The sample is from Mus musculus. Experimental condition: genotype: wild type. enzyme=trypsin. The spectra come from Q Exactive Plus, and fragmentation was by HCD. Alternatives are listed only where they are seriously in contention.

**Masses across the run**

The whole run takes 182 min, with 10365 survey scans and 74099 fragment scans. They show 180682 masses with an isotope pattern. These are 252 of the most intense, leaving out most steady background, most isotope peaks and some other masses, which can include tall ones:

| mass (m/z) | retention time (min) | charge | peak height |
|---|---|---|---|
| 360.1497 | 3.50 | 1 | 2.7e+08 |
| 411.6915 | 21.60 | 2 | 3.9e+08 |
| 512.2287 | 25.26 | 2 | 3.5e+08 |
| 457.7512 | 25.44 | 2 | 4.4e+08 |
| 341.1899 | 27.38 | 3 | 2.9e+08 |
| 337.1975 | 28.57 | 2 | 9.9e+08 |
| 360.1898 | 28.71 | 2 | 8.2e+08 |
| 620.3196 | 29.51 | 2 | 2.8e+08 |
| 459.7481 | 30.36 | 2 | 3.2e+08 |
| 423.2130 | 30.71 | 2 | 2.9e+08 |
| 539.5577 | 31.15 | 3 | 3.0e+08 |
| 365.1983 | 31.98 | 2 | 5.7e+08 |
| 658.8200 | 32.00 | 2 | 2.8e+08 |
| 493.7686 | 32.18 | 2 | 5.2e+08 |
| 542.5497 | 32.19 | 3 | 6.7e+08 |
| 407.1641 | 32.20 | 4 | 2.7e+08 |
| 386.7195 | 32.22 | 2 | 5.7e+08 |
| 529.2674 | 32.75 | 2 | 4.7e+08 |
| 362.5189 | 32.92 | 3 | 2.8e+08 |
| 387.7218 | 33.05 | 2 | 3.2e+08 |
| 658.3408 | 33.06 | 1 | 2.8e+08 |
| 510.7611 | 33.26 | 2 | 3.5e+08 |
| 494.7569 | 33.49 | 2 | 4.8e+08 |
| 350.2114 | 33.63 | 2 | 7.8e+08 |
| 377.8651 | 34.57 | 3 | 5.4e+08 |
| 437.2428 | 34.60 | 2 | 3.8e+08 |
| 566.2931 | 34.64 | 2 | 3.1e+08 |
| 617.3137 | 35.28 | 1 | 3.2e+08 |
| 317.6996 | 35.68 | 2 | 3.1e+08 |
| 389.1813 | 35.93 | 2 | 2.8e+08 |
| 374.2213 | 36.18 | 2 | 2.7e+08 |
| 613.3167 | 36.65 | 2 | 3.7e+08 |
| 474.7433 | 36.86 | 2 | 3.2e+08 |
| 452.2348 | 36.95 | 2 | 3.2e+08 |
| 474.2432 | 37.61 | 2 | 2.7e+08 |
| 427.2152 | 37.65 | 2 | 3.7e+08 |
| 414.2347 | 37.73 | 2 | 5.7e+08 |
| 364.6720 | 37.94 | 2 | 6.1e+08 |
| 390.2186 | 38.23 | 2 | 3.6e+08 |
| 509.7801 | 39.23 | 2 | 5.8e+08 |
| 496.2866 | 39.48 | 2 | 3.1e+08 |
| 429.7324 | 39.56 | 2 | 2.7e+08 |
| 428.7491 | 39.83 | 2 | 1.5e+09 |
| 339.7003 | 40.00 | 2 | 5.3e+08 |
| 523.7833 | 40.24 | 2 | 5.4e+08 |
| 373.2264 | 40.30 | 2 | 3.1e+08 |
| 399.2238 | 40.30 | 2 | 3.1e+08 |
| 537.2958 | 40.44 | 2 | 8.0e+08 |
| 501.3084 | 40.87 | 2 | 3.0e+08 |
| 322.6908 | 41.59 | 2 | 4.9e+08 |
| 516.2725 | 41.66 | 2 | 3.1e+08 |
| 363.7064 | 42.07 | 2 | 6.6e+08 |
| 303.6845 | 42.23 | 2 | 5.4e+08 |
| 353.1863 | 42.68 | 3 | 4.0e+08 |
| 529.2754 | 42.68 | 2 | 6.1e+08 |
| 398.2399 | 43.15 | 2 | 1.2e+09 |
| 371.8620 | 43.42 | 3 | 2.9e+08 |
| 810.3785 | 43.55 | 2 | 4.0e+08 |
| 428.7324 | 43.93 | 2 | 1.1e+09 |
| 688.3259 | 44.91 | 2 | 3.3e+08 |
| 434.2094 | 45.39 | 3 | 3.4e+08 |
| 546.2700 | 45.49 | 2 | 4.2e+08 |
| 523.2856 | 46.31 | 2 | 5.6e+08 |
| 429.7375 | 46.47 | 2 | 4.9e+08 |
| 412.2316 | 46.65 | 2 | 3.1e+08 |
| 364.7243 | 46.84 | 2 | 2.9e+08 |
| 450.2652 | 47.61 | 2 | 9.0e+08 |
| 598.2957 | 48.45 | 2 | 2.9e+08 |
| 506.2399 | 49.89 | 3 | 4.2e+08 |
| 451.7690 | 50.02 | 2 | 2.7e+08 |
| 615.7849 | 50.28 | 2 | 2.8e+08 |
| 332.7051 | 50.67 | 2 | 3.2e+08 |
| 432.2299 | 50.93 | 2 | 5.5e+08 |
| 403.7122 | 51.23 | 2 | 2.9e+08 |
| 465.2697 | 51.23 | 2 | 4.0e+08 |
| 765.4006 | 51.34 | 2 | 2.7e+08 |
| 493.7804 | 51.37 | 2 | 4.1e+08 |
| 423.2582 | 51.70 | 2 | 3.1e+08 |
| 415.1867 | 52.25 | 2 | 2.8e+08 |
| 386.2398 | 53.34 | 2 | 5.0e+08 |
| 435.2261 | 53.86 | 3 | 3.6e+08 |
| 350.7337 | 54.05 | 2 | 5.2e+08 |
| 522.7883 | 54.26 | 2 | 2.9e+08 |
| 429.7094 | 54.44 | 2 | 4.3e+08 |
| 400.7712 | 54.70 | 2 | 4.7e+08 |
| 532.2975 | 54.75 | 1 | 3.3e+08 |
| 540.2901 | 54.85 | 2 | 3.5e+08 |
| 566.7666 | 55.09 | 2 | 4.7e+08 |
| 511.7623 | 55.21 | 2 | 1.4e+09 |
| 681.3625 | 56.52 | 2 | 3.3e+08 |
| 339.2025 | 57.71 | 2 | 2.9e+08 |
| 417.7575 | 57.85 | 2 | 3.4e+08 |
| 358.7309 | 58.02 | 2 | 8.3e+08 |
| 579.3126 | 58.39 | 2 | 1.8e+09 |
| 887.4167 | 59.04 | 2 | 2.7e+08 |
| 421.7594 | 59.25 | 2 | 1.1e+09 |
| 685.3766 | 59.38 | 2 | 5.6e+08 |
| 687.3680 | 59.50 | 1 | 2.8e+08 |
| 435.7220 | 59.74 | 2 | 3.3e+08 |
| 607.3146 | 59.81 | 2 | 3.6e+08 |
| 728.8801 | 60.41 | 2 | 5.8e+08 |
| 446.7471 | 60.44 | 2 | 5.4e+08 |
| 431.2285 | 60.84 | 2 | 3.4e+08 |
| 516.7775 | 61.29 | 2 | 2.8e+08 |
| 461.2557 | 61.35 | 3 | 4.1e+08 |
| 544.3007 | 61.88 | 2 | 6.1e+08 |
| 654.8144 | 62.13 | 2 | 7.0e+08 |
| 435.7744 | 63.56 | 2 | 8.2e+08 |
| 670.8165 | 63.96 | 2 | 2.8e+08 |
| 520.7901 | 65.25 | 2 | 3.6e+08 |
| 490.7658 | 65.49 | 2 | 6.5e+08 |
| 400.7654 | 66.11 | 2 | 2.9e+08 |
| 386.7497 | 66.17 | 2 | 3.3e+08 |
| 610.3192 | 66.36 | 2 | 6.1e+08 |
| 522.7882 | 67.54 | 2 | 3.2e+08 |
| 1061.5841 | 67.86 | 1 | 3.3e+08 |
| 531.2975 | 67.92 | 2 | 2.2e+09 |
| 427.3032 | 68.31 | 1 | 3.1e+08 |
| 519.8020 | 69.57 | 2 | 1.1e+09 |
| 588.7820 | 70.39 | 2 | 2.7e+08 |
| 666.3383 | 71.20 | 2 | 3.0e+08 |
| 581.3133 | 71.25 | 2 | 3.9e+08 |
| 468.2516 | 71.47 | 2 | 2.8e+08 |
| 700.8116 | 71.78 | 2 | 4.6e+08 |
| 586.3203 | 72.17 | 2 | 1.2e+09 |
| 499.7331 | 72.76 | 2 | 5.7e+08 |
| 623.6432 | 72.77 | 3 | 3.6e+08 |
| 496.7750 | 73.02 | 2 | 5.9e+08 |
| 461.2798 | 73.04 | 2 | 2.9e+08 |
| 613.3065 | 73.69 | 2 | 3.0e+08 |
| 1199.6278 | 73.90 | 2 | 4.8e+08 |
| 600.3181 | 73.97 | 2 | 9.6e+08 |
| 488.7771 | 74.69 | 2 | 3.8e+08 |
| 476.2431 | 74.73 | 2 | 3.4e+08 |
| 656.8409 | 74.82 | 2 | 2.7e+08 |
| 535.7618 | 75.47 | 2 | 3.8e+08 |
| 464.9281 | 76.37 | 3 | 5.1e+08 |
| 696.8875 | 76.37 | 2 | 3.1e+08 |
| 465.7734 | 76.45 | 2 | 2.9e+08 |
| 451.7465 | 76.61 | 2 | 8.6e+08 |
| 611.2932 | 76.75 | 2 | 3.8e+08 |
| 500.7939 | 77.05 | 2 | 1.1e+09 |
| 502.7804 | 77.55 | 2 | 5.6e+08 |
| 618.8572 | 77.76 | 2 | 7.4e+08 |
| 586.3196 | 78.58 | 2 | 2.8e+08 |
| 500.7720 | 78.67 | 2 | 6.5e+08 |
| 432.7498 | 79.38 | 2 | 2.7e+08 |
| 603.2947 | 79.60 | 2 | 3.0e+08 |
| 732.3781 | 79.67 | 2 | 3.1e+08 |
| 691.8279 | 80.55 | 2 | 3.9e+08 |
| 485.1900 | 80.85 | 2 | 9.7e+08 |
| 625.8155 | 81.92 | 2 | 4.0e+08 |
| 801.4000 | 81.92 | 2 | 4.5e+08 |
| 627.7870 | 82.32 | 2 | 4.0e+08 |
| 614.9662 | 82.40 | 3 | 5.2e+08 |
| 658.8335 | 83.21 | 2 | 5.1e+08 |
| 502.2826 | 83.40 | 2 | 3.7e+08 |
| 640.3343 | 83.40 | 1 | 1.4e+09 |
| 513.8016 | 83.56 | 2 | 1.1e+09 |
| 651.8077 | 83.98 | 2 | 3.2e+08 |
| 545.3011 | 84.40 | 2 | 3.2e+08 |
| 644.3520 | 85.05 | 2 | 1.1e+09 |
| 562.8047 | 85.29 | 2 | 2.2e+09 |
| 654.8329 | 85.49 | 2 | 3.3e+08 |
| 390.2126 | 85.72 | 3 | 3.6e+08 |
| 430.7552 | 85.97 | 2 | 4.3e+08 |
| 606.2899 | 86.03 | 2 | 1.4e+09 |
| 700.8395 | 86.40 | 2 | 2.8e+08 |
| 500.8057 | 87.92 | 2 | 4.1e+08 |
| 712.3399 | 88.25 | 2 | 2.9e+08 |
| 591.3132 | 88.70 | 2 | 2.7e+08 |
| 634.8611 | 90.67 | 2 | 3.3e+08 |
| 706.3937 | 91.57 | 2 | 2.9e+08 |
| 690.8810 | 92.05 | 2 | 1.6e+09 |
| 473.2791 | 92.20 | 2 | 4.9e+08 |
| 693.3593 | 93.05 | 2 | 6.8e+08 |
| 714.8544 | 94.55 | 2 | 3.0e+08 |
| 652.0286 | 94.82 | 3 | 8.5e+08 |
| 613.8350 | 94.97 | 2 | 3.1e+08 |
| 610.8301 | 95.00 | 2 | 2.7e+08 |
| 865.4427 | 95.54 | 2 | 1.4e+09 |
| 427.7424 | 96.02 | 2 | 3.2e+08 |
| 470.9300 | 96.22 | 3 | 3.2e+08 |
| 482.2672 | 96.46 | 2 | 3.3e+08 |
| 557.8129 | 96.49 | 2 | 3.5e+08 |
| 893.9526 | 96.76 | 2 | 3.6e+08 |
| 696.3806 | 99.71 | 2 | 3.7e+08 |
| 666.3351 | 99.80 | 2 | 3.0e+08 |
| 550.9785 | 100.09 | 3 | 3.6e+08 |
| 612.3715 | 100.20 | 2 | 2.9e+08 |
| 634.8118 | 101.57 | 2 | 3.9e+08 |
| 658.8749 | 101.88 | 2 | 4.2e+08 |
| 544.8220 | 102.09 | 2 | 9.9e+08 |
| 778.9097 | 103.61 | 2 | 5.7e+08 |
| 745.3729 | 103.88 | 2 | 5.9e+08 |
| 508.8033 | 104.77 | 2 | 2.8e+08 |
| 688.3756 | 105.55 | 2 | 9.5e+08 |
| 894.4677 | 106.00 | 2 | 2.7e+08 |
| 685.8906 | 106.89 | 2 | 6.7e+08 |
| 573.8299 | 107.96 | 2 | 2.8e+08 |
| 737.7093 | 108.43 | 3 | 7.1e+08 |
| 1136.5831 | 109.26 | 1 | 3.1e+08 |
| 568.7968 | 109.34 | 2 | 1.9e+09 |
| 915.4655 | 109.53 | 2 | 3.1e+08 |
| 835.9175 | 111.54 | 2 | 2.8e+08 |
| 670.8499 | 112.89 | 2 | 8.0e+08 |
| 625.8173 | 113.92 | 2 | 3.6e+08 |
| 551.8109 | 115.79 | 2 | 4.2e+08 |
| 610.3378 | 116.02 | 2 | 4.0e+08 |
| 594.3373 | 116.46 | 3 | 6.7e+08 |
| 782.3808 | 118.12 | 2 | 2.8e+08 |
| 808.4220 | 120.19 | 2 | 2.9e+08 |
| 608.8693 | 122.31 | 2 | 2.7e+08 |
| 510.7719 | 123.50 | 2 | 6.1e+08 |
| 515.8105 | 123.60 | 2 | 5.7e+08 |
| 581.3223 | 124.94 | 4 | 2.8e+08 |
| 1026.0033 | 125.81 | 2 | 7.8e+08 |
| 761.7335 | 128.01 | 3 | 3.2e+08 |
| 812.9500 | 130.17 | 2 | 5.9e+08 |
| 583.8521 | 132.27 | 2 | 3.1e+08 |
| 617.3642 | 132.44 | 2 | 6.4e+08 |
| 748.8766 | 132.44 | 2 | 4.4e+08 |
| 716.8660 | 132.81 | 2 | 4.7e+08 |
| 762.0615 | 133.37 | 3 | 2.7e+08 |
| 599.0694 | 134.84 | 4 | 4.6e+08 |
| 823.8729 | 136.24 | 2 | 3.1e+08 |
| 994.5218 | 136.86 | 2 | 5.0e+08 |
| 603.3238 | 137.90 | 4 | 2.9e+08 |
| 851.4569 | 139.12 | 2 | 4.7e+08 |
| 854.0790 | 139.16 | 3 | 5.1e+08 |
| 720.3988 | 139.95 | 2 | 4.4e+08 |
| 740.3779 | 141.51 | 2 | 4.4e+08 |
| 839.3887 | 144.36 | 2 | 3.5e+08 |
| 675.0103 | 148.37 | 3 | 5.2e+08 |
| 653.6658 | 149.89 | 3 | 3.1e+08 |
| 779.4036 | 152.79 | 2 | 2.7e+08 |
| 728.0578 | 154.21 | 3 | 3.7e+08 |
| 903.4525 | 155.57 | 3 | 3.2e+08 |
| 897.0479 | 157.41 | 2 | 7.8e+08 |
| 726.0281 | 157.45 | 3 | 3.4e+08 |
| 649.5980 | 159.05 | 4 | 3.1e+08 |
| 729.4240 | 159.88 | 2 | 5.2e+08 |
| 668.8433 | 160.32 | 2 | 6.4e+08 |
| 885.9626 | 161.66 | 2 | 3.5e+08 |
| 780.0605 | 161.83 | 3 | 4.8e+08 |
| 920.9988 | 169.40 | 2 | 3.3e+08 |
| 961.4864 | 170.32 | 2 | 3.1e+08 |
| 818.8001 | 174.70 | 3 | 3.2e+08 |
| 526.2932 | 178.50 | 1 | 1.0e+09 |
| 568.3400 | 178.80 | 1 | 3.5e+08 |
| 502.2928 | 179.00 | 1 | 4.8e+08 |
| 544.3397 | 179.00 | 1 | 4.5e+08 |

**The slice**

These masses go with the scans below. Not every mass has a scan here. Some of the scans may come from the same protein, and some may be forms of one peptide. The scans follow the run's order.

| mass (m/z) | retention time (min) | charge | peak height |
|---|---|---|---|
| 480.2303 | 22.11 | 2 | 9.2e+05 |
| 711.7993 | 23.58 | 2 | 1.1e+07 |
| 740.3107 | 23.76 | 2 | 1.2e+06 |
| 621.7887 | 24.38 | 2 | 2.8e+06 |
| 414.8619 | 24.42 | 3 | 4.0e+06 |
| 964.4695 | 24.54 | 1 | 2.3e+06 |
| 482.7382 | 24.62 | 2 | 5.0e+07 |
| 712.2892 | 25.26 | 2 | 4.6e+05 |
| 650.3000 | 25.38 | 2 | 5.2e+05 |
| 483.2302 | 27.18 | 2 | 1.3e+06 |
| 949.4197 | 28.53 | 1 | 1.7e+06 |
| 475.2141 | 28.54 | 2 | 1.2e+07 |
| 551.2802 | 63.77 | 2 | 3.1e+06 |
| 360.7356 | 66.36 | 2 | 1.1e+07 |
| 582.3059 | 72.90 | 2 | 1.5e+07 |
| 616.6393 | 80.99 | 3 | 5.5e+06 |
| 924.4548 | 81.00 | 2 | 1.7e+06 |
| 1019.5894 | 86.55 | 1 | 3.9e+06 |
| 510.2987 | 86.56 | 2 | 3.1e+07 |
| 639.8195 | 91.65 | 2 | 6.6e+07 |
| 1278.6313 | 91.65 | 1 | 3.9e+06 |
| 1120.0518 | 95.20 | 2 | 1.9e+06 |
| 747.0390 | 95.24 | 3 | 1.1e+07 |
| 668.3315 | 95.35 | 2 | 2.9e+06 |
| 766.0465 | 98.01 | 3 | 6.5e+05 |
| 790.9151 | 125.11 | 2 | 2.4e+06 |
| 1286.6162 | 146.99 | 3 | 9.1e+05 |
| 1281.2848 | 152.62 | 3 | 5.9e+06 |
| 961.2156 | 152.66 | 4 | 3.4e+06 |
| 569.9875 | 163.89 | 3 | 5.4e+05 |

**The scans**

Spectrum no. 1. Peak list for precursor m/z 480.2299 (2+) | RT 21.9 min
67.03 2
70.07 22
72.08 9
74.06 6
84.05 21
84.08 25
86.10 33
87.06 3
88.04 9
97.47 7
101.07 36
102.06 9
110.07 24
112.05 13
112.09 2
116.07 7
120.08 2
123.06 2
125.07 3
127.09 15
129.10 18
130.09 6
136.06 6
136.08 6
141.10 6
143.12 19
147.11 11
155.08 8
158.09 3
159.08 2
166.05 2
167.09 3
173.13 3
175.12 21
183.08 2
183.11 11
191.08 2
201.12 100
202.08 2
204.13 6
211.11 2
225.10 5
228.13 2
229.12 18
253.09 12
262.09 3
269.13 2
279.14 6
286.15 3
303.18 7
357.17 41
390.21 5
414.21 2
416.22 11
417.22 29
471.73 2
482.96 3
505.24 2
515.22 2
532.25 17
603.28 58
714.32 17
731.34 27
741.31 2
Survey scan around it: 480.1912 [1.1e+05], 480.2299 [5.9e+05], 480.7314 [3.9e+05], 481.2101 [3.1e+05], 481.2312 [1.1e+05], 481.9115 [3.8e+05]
Peaks accounted for: y(1) +R = 175.12, y(2) +Q = 303.18, y(3) +N = 417.22, y(4) +D = 532.25, y(5) +A = 603.28, y(6) +Q = 731.34, b(2) +DL = 229.12, y(1)-NH3 = 158.09, y(2)-NH3 = 286.15, y(4)-NH3 = 515.22, y(6)-NH3 = 714.32, b(2)-H2O = 211.11, a(1) = 88.04, a(2) = 201.12, immonium Q-NH3 = 84.05, immonium L/I = 86.10, immonium N = 87.06, immonium Q = 101.07, immonium R-NH3 = 112.09
Top hit: DLQADNQR (almost certain, 99%)
Source protein: Nuclear distribution protein nudE-like 1 (Ndel1, Q9ERR1)

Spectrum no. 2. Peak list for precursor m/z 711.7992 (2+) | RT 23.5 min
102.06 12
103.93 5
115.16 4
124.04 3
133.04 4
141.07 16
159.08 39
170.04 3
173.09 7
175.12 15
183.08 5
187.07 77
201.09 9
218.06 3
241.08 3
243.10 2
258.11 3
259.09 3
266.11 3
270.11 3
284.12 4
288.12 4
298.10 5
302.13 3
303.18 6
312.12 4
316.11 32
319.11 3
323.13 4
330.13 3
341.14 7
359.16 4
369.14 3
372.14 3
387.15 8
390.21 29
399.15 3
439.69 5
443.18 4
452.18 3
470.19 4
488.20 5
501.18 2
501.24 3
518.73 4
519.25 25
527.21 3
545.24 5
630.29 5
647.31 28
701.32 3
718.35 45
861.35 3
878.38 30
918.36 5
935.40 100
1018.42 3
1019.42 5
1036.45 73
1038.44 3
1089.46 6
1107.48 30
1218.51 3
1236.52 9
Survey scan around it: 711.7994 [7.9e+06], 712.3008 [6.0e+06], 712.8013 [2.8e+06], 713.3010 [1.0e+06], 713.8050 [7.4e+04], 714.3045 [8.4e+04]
Peaks accounted for: y(1) +R = 175.12, y(2) +Q = 303.18, y(3) +S = 390.21, y(4) +E = 519.25, y(5) +Q = 647.31, y(6) +A = 718.35, y(7) +C(cam) = 878.38, y(7) 2+ = 439.69, y(8) +G = 935.40, y(9) +T = 1036.45, y(9) 2+ = 518.73, y(10) +A = 1107.48, y(11) +E = 1236.52, b(2) +GE = 187.07, b(3) +E = 316.11, b(4) +A = 387.15, b(5) +T = 488.20, y(4)-H2O = 501.24, y(6)-NH3 = 701.32, y(7)-NH3 = 861.35, y(8)-NH3 = 918.36, y(9)-NH3 = 1019.42, y(10)-H2O 2+ = 545.24, y(11)-H2O = 1218.51, b(3)-H2O = 298.10, b(4)-H2O = 369.14, b(5)-H2O = 470.19, b(6)-H2O = 527.21, a(2) = 159.08, a(3) = 288.12, a(4) = 359.16, internal-AT = 173.09, internal-EA-H2O = 183.08, internal-EA = 201.09, internal-GC(cam) = 218.06, internal-EE-H2O = 241.08, internal-QE = 258.11, internal-EE = 259.09, internal-EAT-H2O = 284.12, internal-EAT = 302.13, internal-EEA-H2O = 312.12, internal-TGC(cam) = 319.11, internal-EEA = 330.13, immonium E = 102.06, immonium C(cam) = 133.04
Top hit: GEEATGC(cam)AQESQR (almost certain, 99%)
Source protein: CaM kinase-like vesicle-associated protein (Camkv, Q3UHL1)

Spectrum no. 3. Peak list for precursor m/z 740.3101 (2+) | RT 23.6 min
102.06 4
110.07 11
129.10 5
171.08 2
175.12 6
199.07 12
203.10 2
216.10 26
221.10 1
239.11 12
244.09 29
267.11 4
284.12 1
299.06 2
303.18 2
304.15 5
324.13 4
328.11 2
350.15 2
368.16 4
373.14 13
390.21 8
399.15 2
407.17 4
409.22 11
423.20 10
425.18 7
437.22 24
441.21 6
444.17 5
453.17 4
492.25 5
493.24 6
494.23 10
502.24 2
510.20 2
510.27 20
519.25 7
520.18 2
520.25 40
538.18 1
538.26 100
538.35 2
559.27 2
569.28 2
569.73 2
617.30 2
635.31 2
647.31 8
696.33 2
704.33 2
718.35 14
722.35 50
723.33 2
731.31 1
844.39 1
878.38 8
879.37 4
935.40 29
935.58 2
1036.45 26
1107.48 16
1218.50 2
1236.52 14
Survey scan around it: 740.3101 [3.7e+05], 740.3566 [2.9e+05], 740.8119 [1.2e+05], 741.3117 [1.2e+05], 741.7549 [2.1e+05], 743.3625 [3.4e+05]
Compared with scan 2, this peptide measures about 57.02 Da heavier. Shared peaks include that scan's y(4), y(5), y(6), y(7), y(8), y(9), y(10) and y(11). Shifted by that mass: that scan's b(2) to 244.09, b(3) to 373.14, b(4) to 444.17.
Peaks accounted for: y(1) +R = 175.12, y(2) +Q = 303.18, y(3) +S = 390.21, y(4) +E = 519.25, y(5) +Q = 647.31, y(6) +A = 718.35, y(7) +C(cam) = 878.38, y(8) +G = 935.40, y(9) +T = 1036.45, y(10) +A = 1107.48, y(11) +E = 1236.52, b(2) +(cam)-GE = 244.09, b(3) +E = 373.14, b(4) +A = 444.17, y(11)-H2O = 1218.50, a(2) = 216.10, prec-H2O 2+ = 731.31, immonium E = 102.06
Top hit: (cam)-GEEATGC(cam)AQESQR (more likely than not, 65%) or GE(cam)EATGC(cam)AQESQR (less likely, 5%)
Source protein: CaM kinase-like vesicle-associated protein (Camkv, Q3UHL1), if the peptide is right

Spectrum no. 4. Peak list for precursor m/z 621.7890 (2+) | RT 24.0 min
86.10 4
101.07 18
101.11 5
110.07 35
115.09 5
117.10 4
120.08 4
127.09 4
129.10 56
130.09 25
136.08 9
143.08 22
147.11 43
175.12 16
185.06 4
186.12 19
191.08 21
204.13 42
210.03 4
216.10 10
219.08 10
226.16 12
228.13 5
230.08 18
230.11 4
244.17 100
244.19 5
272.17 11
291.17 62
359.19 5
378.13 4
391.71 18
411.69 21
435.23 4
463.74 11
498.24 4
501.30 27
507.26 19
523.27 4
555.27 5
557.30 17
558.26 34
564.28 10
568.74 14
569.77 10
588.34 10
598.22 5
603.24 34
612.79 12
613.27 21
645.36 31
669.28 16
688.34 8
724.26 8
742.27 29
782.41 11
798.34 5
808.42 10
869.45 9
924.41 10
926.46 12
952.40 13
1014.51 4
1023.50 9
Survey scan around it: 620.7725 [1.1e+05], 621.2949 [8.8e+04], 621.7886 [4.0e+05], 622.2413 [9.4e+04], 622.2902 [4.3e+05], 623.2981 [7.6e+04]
Peaks accounted for: y(1) +K = 147.11, y(2) +G = 204.13, y(3) +S = 291.17, y(5) +PI = 501.30, y(6) +S = 588.34, y(7) +G = 645.36, y(8) +H = 782.41, y(8) 2+ = 391.71, y(9) +S = 869.45, y(9) 2+ = 435.23, y(10) +G = 926.46, y(10) 2+ = 463.74, y(11) 2+ +S = 507.26, y(12) 2+ +N = 564.28, b(2) +DN = 230.08, b(6) = 598.22, b(8) +GS = 742.27, y(1)-H2O = 129.10, y(1)-NH3 = 130.09, y(2)-H2O = 186.12, y(11)-H2O 2+ = 498.24, y(12)-H2O 2+ = 555.27, b(8)-H2O = 724.26, prec-H2O 2+ = 612.79, prec-NH3 2+ = 613.27, immonium L/I = 86.10, immonium K = 101.11, immonium H = 110.07
Top hit: DNSGSHGSPISGK (almost certain, 99%)
Source protein: Phytanoyl-CoA hydroxylase-interacting protein-like (Phyhipl, Q8BGT8)

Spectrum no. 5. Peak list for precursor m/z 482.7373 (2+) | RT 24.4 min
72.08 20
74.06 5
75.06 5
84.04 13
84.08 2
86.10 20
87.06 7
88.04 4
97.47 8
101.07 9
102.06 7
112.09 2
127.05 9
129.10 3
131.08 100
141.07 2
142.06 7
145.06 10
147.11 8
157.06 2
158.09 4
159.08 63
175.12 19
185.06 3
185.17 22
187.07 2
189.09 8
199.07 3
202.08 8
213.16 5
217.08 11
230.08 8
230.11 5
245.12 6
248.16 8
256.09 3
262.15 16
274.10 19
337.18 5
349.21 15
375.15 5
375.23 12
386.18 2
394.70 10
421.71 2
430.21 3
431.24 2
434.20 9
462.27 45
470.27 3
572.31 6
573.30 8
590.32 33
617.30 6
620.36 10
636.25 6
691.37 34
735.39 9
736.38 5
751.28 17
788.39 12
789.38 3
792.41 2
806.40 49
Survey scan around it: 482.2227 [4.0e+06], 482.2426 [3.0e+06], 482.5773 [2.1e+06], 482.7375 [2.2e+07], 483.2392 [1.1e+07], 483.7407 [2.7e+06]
Peaks accounted for: y(1) +R = 175.12, y(2) +S = 262.15, y(3) +I = 375.23, y(4) +S = 462.27, y(5) +Q = 590.32, y(6) +T = 691.37, y(7) +D = 806.40, b(2) +SA = 159.08, b(3) +D = 274.10, b(4) +T = 375.15, y(1)-NH3 = 158.09, y(2)-NH3 = 245.12, y(5)-H2O = 572.31, y(5)-NH3 = 573.30, y(6)-H2O 2+ = 337.18, y(7)-H2O = 788.39, y(7)-NH3 = 789.38, y(7)-H2O 2+ = 394.70, b(2)-H2O = 141.07, b(3)-H2O = 256.09, a(2) = 131.08, internal-AD = 187.07, internal-DT-CO = 189.09, internal-DT-H2O = 199.07, internal-DT = 217.08, internal-TQ = 230.11, immonium T = 74.06, immonium Q-NH3 = 84.04, immonium L/I = 86.10, immonium D = 88.04, immonium Q = 101.07, immonium R-NH3 = 112.09
Top hit: SADTQSISR (almost certain, 99%)
Source protein: Glycerol-3-phosphate dehydrogenase, mitochondrial (Gpd2, Q64521)

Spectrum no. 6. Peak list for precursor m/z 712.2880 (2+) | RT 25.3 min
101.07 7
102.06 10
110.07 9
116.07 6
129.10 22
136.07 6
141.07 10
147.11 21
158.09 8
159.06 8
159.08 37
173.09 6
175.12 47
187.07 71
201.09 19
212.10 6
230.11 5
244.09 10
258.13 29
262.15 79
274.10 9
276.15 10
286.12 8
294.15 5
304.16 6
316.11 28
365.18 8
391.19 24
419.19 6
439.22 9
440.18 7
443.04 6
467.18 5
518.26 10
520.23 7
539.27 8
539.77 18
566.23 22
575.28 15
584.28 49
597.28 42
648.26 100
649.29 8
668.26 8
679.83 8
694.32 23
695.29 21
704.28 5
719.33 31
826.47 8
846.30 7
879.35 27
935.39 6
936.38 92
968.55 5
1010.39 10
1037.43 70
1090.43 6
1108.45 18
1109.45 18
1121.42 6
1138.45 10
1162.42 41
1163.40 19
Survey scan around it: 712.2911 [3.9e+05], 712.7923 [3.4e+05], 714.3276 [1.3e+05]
Compared with scan 2, the neutral mass is about 0.98 Da heavier. Recurring here: scan 2's b(2), b(3) and y(1). Moved by the same mass: scan 2's y(2) to 304.16, y(3) to 391.19, y(4) to 520.23, y(6) to 719.33, y(7) to 879.35.
Peaks accounted for: y(1) +R = 175.12, y(2) +Q(deam) = 304.16, y(3) +S = 391.19, y(4) +E = 520.23, y(6) +AQ = 719.33, y(7) +C(cam) = 879.35, y(7) 2+ = 440.18, y(8) +G = 936.38, y(9) +T = 1037.43, b(2) +GE = 187.07, b(3) +E = 316.11, y(1)-NH3 = 158.09, a(2) = 159.08, internal-ATG-H2O = 212.10, internal-ATG = 230.11, immonium Q = 101.07, immonium E = 102.06
Top hit: GEEATGC(cam)AQESQ(deam)R (almost certain, 99%)
Source protein: CaM kinase-like vesicle-associated protein (Camkv, Q3UHL1)

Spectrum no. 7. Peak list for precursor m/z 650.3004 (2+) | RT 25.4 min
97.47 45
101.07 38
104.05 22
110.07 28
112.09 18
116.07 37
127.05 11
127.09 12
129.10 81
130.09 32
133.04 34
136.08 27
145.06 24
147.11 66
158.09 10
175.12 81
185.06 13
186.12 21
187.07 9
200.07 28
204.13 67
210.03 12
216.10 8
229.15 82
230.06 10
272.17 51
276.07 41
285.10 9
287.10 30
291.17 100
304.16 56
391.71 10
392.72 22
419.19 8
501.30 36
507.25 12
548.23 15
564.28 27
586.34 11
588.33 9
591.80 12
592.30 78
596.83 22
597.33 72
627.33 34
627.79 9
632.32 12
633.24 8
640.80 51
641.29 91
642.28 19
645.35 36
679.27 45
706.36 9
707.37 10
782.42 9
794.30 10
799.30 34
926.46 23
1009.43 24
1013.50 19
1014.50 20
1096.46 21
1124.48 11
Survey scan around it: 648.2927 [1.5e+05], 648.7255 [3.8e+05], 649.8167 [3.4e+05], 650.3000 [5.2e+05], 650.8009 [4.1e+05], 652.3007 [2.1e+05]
Compared with scan 4, the neutral mass is about 57.02 Da heavier. The peaks in common include scan 4's y(5), y(6), y(7), y(8), y(8) 2+, y(10), y(11) 2+ and y(12) 2+. Shifted by that mass: scan 4's b(2) to 287.10, b(8) to 799.30.
Peaks accounted for: y(1) +K = 147.11, y(2) +G = 204.13, y(3) +S = 291.17, y(5) +PI = 501.30, y(6) +S = 588.33, y(7) +G = 645.35, y(8) +H = 782.42, y(8) 2+ = 391.71, y(10) +GS = 926.46, y(11) +S = 1013.50, y(11) 2+ = 507.25, y(12) 2+ +N = 564.28, b(2) +(cam)-DN = 287.10, b(8) = 799.30, b(10) +PI = 1009.43, b(11) +S = 1096.46, y(1)-H2O = 129.10, y(1)-NH3 = 130.09, y(2)-H2O = 186.12, a(1) = 145.06, prec-H2O 2+ = 641.29, immonium H = 110.07, y(11) M+1 = 1014.50
Top hit: (cam)-DNSGSHGSPISGK (more likely than not, 65%) or D(cam)NSGSHGSPISGK (less likely, 25%)
Source protein: Phytanoyl-CoA hydroxylase-interacting protein-like (Phyhipl, Q8BGT8)

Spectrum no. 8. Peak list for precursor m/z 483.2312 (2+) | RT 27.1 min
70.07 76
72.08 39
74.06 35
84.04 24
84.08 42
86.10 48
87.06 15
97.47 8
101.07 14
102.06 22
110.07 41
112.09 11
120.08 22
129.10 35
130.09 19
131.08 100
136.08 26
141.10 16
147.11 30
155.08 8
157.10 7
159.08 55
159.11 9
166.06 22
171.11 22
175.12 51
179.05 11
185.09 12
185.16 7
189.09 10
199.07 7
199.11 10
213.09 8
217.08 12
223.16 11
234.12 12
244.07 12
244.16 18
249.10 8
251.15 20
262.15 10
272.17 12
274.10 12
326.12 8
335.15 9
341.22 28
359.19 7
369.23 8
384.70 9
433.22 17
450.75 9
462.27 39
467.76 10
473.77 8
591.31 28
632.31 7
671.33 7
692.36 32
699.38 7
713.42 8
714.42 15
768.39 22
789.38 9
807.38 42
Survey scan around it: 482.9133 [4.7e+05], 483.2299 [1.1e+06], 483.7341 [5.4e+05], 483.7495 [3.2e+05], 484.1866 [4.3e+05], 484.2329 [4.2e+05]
Relative to scan 5, this peptide measures about 0.99 Da heavier. Shared peaks include that scan's b(2), b(3), y(1), y(2) and y(4). Shifted by that mass: that scan's y(5) to 591.31, y(6) to 692.36, y(7) to 807.38.
Peaks accounted for: y(1) +R = 175.12, y(2) +S = 262.15, y(4) +SI = 462.27, y(5) +Q(deam) = 591.31, y(6) +T = 692.36, y(7) +D = 807.38, b(2) +SA = 159.08, b(3) +D = 274.10, y(7)-H2O = 789.38, a(2) = 131.08, immonium T = 74.06, immonium L/I = 86.10, immonium R-NH3 = 112.09
Top hit: SADTQ(deam)SISR (almost certain, 99%)
Source protein: Glycerol-3-phosphate dehydrogenase, mitochondrial (Gpd2, Q64521)

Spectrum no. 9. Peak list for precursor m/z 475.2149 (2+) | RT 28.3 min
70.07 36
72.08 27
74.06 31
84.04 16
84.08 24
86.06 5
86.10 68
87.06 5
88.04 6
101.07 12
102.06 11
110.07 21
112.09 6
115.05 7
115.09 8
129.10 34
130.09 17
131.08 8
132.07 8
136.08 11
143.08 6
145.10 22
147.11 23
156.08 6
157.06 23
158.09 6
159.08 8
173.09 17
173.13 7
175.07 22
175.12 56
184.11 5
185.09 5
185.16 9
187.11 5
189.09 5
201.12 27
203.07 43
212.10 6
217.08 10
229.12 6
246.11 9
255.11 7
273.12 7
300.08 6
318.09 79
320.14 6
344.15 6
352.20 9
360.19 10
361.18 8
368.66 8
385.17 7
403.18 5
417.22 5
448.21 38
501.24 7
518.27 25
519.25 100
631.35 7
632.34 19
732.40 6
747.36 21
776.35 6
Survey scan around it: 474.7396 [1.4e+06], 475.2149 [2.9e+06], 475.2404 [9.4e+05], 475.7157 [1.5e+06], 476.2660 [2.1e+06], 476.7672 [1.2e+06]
Peaks accounted for: y(1) +R = 175.12, y(3) +AD = 361.18, y(4) +S = 448.21, y(5) +A = 519.25, y(6) +I = 632.34, y(7) +D = 747.36, b(2) +SD = 203.07, b(3) +D = 318.09, y(1)-NH3 = 158.09, y(2)-NH3 = 273.12, y(3)-NH3 = 344.15, y(5)-H2O = 501.24, b(3)-H2O = 300.08, a(2) = 175.07, internal-AS-CO = 131.08, internal-AS = 159.08, internal-DI-CO = 201.12, internal-DI = 229.12, immonium L/I = 86.10, immonium D = 88.04, immonium R-NH3 = 112.09
Top hit: SDDIASADR (almost certain, 99%)
Source protein: CaM kinase-like vesicle-associated protein (Camkv, Q3UHL1)

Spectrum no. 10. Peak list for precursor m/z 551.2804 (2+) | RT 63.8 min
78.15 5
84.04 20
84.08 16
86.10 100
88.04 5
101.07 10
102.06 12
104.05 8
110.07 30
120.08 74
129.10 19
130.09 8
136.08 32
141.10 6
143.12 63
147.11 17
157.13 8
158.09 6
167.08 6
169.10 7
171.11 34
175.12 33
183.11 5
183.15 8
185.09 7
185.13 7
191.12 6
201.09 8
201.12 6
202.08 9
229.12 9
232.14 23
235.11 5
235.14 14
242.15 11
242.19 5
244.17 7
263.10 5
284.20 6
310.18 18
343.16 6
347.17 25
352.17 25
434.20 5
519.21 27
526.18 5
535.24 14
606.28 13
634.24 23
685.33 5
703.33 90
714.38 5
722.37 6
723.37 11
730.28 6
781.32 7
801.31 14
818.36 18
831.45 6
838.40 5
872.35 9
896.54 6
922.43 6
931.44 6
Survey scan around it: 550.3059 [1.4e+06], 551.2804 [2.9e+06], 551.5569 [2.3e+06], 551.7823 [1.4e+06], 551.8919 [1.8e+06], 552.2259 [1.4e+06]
Peaks accounted for: y(1) +R = 175.12, y(2) +G = 232.14, y(3) +D = 347.17, y(4) +S = 434.20, y(5) +T = 535.24, y(6) +A = 606.28, y(7) +P = 703.33, y(7) 2+ = 352.17, y(8) +D = 818.36, y(9) +L = 931.44, b(2) +GL = 171.11, b(3) +L = 284.20, y(1)-NH3 = 158.09, y(7)-H2O = 685.33, y(7)-H2O 2+ = 343.16, a(2) = 143.12, internal-PA-CO = 141.10, internal-PA = 169.10, internal-LD-CO = 201.12, internal-LD = 229.12, immonium L/I = 86.10, immonium D = 88.04
Top hit: GLLDPATSDGR (almost certain, 99%)
Source protein: Glycerol-3-phosphate dehydrogenase, mitochondrial (Gpd2, Q64521)

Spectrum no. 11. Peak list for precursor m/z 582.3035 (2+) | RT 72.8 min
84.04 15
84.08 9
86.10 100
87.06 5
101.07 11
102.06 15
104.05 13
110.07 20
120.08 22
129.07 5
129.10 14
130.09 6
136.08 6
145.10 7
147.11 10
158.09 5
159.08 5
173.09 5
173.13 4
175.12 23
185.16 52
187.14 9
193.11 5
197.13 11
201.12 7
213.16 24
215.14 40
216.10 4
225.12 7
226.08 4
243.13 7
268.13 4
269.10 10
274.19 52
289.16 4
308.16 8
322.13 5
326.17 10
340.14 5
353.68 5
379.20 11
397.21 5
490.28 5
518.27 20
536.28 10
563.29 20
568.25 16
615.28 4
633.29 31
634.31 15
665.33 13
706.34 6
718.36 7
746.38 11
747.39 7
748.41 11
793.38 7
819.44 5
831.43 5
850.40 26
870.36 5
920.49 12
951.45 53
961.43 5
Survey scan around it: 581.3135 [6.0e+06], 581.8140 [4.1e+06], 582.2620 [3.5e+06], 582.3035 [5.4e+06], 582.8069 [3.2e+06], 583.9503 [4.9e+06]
Peaks accounted for: y(1) +R = 175.12, y(2) +V = 274.19, y(4) +FD = 536.28, y(5) +E = 665.33, y(6) +Q = 793.38, y(7) +G = 850.40, y(8) +T = 951.45, b(2) +VL = 213.16, y(1)-NH3 = 158.09, y(4)-H2O = 518.27, a(2) = 185.16, internal-TG = 159.08, internal-LT-CO = 187.14, internal-LT-H2O = 197.13, internal-LT = 215.14, immonium E-H2O = 84.04, immonium L/I = 86.10, immonium Q = 101.07, immonium E = 102.06, immonium F = 120.08
Top hit: VLTGQEFDVR (almost certain, 99%)
Source protein: Glycerol-3-phosphate dehydrogenase, mitochondrial (Gpd2, Q64521)

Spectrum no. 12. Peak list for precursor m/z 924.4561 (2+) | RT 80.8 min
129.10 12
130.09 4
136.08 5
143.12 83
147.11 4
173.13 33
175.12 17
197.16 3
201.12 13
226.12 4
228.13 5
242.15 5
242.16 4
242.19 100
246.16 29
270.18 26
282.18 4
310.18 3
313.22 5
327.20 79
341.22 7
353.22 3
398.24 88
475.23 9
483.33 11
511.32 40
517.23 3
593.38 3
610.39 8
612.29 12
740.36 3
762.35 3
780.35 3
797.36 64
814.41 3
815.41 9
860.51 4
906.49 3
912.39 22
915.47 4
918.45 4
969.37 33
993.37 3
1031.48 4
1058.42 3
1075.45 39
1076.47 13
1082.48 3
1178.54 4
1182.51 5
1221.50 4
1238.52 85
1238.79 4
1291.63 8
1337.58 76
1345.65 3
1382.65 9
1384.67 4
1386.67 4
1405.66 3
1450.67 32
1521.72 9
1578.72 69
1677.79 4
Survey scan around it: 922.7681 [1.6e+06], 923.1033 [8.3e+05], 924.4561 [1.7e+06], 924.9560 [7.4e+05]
Peaks accounted for: y(1) +R = 175.12, y(2) +A = 246.16, y(4) +ND = 475.23, y(5) +H = 612.29, y(7) +GQ = 797.36, y(8) +D = 912.39, y(9) +Y = 1075.45, y(10) +Y = 1238.52, y(11) +V = 1337.58, y(12) +I = 1450.67, y(13) +A = 1521.72, y(14) +G = 1578.72, y(15) +V = 1677.79, b(2) +(cam)-LV = 270.18, b(3) +G = 327.20, b(4) +A = 398.24, b(5) +I = 511.32, b(6) +V = 610.39, y(9)-NH3 = 1058.42, a(1) = 143.12, a(2) = 242.19, internal-VGA = 228.13, internal-GAI = 242.15, internal-VGAI = 341.22, immonium Y = 136.08
Top hit: (cam)-LVGAIVYYDGQHNDAR (highly likely, 90%)
Source protein: Glycerol-3-phosphate dehydrogenase, mitochondrial (Gpd2, Q64521)

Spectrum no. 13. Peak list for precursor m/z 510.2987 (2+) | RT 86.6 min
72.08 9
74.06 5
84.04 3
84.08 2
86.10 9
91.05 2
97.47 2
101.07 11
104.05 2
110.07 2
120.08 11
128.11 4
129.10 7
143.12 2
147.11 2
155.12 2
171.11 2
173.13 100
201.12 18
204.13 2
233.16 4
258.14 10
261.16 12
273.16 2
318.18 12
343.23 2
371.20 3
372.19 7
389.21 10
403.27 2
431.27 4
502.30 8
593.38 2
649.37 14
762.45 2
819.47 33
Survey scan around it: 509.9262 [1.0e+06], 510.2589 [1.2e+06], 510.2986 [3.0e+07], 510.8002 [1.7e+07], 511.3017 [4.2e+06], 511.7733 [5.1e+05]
Peaks accounted for: y(1) +K = 147.11, y(2) +G = 204.13, y(3) +G = 261.16, y(4) +Q = 389.21, y(5) +L = 502.30, y(6) +F = 649.37, y(7) +L = 762.45, y(8) +G = 819.47, b(2) +TV = 201.12, b(3) +G = 258.14, y(1)-H2O = 129.10, y(4)-H2O = 371.20, y(4)-NH3 = 372.19, a(1) = 74.06, a(2) = 173.13, internal-GL-CO = 143.12, internal-GL = 171.11, internal-GLF = 318.18, internal-GLFL = 431.27, immonium V = 72.08, immonium Q-NH3 = 84.04, immonium K-NH3 = 84.08, immonium L/I = 86.10, immonium Q = 101.07, immonium F = 120.08
Top hit: TVGLFLQGGK (almost certain, 99%)
Source protein: Glycerol-3-phosphate dehydrogenase, mitochondrial (Gpd2, Q64521)

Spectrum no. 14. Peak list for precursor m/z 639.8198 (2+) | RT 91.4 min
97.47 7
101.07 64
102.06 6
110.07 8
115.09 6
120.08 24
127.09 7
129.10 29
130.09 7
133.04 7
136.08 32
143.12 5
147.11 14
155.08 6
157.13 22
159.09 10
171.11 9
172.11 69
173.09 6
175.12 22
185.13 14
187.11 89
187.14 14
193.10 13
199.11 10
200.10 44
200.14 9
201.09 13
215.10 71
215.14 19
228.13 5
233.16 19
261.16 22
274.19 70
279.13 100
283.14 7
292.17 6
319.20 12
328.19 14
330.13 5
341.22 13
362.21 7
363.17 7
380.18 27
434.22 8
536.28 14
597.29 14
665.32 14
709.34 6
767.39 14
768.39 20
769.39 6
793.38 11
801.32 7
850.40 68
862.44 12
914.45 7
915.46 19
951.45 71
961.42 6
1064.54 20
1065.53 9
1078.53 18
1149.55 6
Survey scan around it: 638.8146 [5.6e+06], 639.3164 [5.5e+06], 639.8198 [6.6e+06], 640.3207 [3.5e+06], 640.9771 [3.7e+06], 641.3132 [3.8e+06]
Relative to scan 11, this peptide measures about 115.03 Da heavier. The peaks in common include scan 11's y(1), y(2), y(4), y(5), y(6), y(7) and y(8). Shifted by that mass: scan 11's b(2) to 328.19 (b(3) here).
Peaks accounted for: y(1) +R = 175.12, y(2) +V = 274.19, y(4) +FD = 536.28, y(5) +E = 665.32, y(6) +Q = 793.38, y(7) +G = 850.40, y(8) +T = 951.45, y(9) +L = 1064.54, b(2) +DV = 215.10, b(3) +L = 328.19, b(6)-NH3 = 597.29, a(2) = 187.11, immonium Q = 101.07, immonium E = 102.06, immonium F = 120.08
Top hit: DVLTGQEFDVR (almost certain, 99%)
Source protein: Glycerol-3-phosphate dehydrogenase, mitochondrial (Gpd2, Q64521)

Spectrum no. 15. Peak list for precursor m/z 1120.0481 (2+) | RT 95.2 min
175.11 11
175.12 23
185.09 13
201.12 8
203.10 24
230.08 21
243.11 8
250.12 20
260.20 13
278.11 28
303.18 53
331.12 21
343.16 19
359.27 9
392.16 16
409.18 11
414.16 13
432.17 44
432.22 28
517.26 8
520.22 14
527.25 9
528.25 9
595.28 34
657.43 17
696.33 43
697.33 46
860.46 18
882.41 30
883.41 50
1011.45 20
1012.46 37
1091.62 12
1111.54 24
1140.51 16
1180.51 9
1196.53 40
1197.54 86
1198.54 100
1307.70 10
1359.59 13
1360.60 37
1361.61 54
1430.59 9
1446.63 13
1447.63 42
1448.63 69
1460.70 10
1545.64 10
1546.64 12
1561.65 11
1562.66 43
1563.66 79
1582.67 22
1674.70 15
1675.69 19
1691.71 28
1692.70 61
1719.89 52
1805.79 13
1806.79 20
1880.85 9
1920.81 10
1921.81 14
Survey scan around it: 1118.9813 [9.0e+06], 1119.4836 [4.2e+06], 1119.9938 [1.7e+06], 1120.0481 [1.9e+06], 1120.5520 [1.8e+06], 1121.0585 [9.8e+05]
Peaks accounted for: y(2) +IK = 260.20, y(3) +V = 359.27, y(6) +LGQ = 657.43, y(9) +RYD = 1091.62, y(11) +TD = 1307.70, y(15) = 1719.89, b(2) +NY = 278.11, b(3) +N = 392.16, b(4) +Q = 520.22, b(13) = 1582.67, b(16) +LGQ = 1880.85, a(2) = 250.12, prec-NH3 2+ = 1111.54
Top hit: NYNQPSEVTDRYDLGQVIK (highly likely, 90%)
Source protein: CaM kinase-like vesicle-associated protein (Camkv, Q3UHL1)

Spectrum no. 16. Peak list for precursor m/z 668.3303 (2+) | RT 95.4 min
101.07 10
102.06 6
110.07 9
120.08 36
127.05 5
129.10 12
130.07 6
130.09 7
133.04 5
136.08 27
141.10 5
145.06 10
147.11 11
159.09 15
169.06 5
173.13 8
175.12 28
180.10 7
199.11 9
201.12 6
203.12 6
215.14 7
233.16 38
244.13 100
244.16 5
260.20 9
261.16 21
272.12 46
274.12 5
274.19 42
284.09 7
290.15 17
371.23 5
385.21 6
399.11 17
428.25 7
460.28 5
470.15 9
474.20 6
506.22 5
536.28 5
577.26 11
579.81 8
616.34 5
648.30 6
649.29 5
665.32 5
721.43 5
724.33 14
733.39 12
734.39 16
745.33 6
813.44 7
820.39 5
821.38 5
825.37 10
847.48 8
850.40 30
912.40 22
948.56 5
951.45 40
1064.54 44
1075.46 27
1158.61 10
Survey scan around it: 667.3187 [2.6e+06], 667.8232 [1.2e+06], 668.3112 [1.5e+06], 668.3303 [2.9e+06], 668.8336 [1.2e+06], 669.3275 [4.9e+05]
Against scan 14, this peptide measures about 57.02 Da heavier. The peaks in common include that scan's y(1), y(2), y(4), y(5), y(7), y(8) and y(9). Moved by the same mass: scan 14's b(2) to 272.12, b(3) to 385.21.
Peaks accounted for: y(1) +R = 175.12, y(2) +V = 274.19, y(4) +FD = 536.28, y(5) +E = 665.32, y(7) +GQ = 850.40, y(8) +T = 951.45, y(9) +L = 1064.54, b(2) +(cam)-DV = 272.12, b(3) +L = 385.21, y(5)-NH3 = 648.30, a(1) = 145.06, a(2) = 244.13, internal-LT = 215.14, internal-VLTG = 371.23, immonium Q = 101.07, immonium E = 102.06, immonium F = 120.08
Top hit: (cam)-DVLTGQEFDVR (about even, 60%) or D(cam)VLTGQEFDVR (less likely, 10%)
Source protein: Glycerol-3-phosphate dehydrogenase, mitochondrial (Gpd2, Q64521), if the peptide is right

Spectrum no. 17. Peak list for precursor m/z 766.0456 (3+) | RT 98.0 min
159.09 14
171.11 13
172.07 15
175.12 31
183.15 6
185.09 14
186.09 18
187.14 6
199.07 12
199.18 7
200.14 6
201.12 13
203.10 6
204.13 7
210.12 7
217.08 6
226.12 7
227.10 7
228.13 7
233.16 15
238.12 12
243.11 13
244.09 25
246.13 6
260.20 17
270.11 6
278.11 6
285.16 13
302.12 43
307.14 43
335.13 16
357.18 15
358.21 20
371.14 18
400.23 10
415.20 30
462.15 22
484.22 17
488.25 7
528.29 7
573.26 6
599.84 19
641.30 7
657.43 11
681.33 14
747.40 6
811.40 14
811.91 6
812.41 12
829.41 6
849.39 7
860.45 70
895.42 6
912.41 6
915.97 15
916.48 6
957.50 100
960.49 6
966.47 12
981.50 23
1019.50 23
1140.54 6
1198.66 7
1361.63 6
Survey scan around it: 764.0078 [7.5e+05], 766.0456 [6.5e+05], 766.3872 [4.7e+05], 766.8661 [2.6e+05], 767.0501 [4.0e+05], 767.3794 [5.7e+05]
Peaks accounted for: y(2) +IK = 260.20, y(6) = 657.43, y(14) 2+ = 811.91, y(15) 2+ +P = 860.45, y(17) 2+ +NQ = 981.50, b(1) +(cam)-N = 172.07, b(2) +Y = 335.13, b(11) = 1361.63, y(16)-NH3 2+ = 915.97, a(2) = 307.14, internal-GQV = 285.16
Top hit: (cam)-NYNQPSEVTDRYDLGQVIK (about even, 40%)
Source protein: CaM kinase-like vesicle-associated protein (Camkv, Q3UHL1), if the peptide is right

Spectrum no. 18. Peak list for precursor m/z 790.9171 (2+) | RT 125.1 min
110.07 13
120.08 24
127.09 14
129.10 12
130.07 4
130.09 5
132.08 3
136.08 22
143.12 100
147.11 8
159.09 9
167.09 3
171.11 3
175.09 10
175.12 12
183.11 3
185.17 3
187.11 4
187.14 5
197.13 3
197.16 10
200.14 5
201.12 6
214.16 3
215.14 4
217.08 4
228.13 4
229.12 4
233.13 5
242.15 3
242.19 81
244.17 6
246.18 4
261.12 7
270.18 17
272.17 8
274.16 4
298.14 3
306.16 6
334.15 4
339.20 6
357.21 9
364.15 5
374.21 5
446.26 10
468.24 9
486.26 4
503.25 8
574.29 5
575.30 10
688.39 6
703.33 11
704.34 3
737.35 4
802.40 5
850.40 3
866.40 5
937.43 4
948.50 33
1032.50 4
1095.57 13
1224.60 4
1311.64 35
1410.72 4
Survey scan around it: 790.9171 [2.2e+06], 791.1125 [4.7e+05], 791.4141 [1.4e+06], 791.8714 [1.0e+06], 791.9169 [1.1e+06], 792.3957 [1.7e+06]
Peaks accounted for: y(1) +K = 147.11, y(2) +V = 246.18, y(4) +AE = 446.26, y(5) +E = 575.30, y(6) +I = 688.39, y(8) +PY = 948.50, y(9) +F = 1095.57, y(10) +E = 1224.60, y(11) +S = 1311.64, y(12) +V = 1410.72, b(1) +(cam)-L = 171.11, b(2) +V = 270.18, b(3) +S = 357.21, b(4) +E = 486.26, y(1)-H2O = 129.10, y(1)-NH3 = 130.09, b(3)-H2O = 339.20, b(4)-H2O = 468.24, a(1) = 143.12, a(2) = 242.19, internal-VS = 187.11, internal-EV-CO = 201.12, internal-SE = 217.08, internal-EV = 229.12, internal-PY-CO = 233.13, internal-PY = 261.12, internal-SEF = 364.15, internal-PYI = 374.21, internal-PYIE = 503.25, internal-PYIEA = 574.29, internal-PYIEAE = 703.33, immonium F = 120.08, immonium Y = 136.08
Top hit: (cam)-LVSEFPYIEAEVK (highly likely, 90%)
Source protein: Glycerol-3-phosphate dehydrogenase, mitochondrial (Gpd2, Q64521)

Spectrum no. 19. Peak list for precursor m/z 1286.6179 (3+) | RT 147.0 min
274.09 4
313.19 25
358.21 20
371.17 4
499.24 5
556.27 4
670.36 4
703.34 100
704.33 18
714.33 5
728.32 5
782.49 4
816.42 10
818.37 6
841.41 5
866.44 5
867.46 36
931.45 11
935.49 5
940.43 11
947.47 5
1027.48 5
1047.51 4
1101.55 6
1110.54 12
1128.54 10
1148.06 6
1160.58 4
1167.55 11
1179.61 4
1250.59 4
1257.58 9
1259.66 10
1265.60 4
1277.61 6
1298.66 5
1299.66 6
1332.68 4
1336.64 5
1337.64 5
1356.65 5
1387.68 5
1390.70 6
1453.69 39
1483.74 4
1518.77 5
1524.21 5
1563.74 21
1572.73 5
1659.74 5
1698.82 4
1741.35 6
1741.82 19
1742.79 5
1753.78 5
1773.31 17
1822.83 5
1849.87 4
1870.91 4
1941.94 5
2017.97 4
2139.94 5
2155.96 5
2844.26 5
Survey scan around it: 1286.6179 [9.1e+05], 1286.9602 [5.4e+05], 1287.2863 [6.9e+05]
Against scan 10, this peptide measures about 2756.29 Da heavier. Recurring here: that scan's y(7), y(8) and y(9).
Peaks accounted for: y(7) = 703.34, y(8) +D = 818.37, y(9) +L = 931.45, y(11) +GL = 1101.55, y(15) = 1572.73, y(16) +S = 1659.74, y(17) +Y = 1822.83, y(20) +PGY = 2139.94, y(29) 2+ = 1524.21, y(33) 2+ = 1773.31, b(3) +NVV = 313.19, b(19)-H2O = 2017.97, internal-PIC(cam) = 371.17, internal-PIC(cam)Q = 499.24
Top hit: NVVPIC(cam)QPSAGVHIVM(ox)PGYYSPENMGLLDPATSDGR (highly likely, 85%)
Source protein: Glycerol-3-phosphate dehydrogenase, mitochondrial (Gpd2, Q64521)

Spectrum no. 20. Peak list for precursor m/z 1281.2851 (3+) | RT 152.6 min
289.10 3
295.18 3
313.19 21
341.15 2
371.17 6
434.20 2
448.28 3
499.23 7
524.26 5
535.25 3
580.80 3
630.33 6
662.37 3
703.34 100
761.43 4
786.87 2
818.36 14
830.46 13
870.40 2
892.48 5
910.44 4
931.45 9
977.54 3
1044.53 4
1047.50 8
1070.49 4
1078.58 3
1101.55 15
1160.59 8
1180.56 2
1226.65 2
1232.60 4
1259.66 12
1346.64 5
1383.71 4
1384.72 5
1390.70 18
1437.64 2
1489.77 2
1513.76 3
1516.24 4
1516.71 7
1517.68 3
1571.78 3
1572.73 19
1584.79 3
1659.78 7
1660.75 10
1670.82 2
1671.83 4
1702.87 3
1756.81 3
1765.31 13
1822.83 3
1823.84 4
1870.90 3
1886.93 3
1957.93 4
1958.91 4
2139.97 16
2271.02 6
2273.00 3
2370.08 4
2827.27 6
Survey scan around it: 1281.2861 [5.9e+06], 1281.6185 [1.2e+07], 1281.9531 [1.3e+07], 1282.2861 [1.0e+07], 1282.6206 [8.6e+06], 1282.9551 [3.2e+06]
Compared with scan 19, the neutral mass is about 16.00 Da lighter. The peaks in common include that scan's b(3), y(7), y(8), y(9), y(11), y(15), y(17) and y(20). Shifted by that mass, divided by the ion's charge: that scan's y(33) 2+ to 1765.31.
Peaks accounted for: y(4) = 434.20, y(5) +T = 535.25, y(7) +PA = 703.34, y(8) +D = 818.36, y(9) +L = 931.45, y(10) +L = 1044.53, y(11) +G = 1101.55, y(12) +M = 1232.60, y(13) +N = 1346.64, y(15) +PE = 1572.73, y(15) 2+ = 786.87, y(16) +S = 1659.78, y(17) +Y = 1822.83, y(20) +PGY = 2139.97, y(20) 2+ = 1070.49, y(21) +M = 2271.02, y(22) +V = 2370.08, y(33) 2+ = 1765.31, b(3) +NVV = 313.19, b(16) = 1702.87, y(33)-NH3 2+ = 1756.81, b(3)-H2O = 295.18, internal-C(cam)Q = 289.10, internal-PEN = 341.15, internal-PIC(cam) = 371.17, internal-PIC(cam)Q = 499.23, y(17) M+1 = 1823.84
Top hit: NVVPIC(cam)QPSAGVHIVMPGYYSPENMGLLDPATSDGR (highly likely, 90%)
Source protein: Glycerol-3-phosphate dehydrogenase, mitochondrial (Gpd2, Q64521)

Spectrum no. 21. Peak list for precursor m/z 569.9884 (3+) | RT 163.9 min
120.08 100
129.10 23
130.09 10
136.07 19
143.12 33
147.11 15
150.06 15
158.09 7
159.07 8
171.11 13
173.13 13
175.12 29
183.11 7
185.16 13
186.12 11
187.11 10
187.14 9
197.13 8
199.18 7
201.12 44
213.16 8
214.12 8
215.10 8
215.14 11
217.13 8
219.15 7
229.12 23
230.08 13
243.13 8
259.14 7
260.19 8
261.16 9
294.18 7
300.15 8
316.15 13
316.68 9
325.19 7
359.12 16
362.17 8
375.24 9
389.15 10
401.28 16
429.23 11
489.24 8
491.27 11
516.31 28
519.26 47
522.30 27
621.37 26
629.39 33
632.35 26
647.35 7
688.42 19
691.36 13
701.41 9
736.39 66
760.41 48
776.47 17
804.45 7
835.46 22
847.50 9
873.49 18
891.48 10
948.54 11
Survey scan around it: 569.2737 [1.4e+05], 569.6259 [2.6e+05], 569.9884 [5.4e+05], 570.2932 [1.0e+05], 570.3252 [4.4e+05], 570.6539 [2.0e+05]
Peaks accounted for: y(1) +R = 175.12, y(4) +FVT = 522.30, y(5) +V = 621.37, y(6) +D = 736.39, y(7) +V = 835.46, y(8) +L = 948.54, b(4) = 519.26, b(5) +L = 632.35, b(5) 2+ = 316.68, b(6) +Q = 760.41, b(7) +L = 873.49, y(1)-NH3 = 158.09, y(2)-NH3 = 259.14, b(3)-NH3 = 389.15, a(4) = 491.27, internal-VT-CO = 173.13, internal-VT-H2O = 183.11, internal-LV-CO = 185.16, internal-VD-CO = 187.11, internal-VT = 201.12, internal-LV = 213.16, internal-VD = 215.10, internal-PNI = 325.19, internal-DVF = 362.17, immonium F = 120.08
Top hit: (cam)-HPNILQLVDVFVTR (about even, 55%) or H(cam)PNILQLVDVFVTR (less likely, 20%)
Source protein: CaM kinase-like vesicle-associated protein (Camkv, Q3UHL1), if the peptide is right

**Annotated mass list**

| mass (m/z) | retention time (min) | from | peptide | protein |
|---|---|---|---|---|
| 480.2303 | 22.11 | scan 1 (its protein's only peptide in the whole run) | DLQADNQR | Ndel1 (rests on one peptide) |
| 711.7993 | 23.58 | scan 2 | GEEATGC(cam)AQESQR | Camkv |
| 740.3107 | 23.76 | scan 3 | (cam)-GEEATGC(cam)AQESQR (uncertain) | Camkv, if the peptide is right |
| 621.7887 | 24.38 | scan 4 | DNSGSHGSPISGK | Phyhipl |
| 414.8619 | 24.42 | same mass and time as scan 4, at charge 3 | DNSGSHGSPISGK | Phyhipl |
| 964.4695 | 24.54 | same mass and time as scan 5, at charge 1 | SADTQSISR | Gpd2 |
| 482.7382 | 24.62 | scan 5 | SADTQSISR | Gpd2 |
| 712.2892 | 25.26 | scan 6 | GEEATGC(cam)AQESQ(deam)R | Camkv |
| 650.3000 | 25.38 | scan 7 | (cam)-DNSGSHGSPISGK (site uncertain) | Phyhipl |
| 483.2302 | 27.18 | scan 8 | SADTQ(deam)SISR | Gpd2 |
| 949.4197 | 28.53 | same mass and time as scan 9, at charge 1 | SDDIASADR | Camkv |
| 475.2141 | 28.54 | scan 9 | SDDIASADR | Camkv |
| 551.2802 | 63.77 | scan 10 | GLLDPATSDGR | Gpd2 |
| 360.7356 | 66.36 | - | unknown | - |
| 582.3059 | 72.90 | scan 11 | VLTGQEFDVR | Gpd2 |
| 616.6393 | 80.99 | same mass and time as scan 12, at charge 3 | (cam)-LVGAIVYYDGQHNDAR | Gpd2 |
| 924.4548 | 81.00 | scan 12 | (cam)-LVGAIVYYDGQHNDAR | Gpd2 |
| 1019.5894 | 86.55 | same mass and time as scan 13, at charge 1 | TVGLFLQGGK | Gpd2 |
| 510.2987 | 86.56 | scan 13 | TVGLFLQGGK | Gpd2 |
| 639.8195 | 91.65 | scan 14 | DVLTGQEFDVR | Gpd2 |
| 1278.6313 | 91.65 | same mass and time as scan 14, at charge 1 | DVLTGQEFDVR | Gpd2 |
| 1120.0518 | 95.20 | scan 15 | NYNQPSEVTDRYDLGQVIK | Camkv |
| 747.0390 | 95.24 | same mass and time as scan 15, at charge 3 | NYNQPSEVTDRYDLGQVIK | Camkv |
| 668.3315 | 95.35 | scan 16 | (cam)-DVLTGQEFDVR (uncertain) | Gpd2, if the peptide is right |
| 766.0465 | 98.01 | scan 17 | (cam)-NYNQPSEVTDRYDLGQVIK (only a guess) | Camkv, if the peptide is right |
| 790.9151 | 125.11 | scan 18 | (cam)-LVSEFPYIEAEVK | Gpd2 |
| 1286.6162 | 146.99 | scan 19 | NVVPIC(cam)QPSAGVHIVM(ox)PGYYSPENMGLLDPATSDGR | Gpd2 |
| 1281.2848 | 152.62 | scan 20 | NVVPIC(cam)QPSAGVHIVMPGYYSPENMGLLDPATSDGR | Gpd2 |
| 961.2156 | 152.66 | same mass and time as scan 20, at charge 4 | NVVPIC(cam)QPSAGVHIVMPGYYSPENMGLLDPATSDGR | Gpd2 |
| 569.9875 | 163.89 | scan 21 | (cam)-HPNILQLVDVFVTR (uncertain) | Camkv, if the peptide is right |

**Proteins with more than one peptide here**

- Scans 2, 6, 9 and 15: 3 peptides of CaM kinase-like vesicle-associated protein (Camkv, Q3UHL1). These scans cover residues 13-31, 387-395 and 496-508 of its 512 residues. Scans 3, 17 and 21 may belong here too.
- Scans 5, 8, 10, 11, 12, 13, 14, 18, 19 and 20: 8 peptides of Glycerol-3-phosphate dehydrogenase, mitochondrial (Gpd2, Q64521). These scans cover residues 212-227, 272-282, 304-339, 410-418, 464-473 and 526-538 of its 727 residues. Scan 16 may belong here too.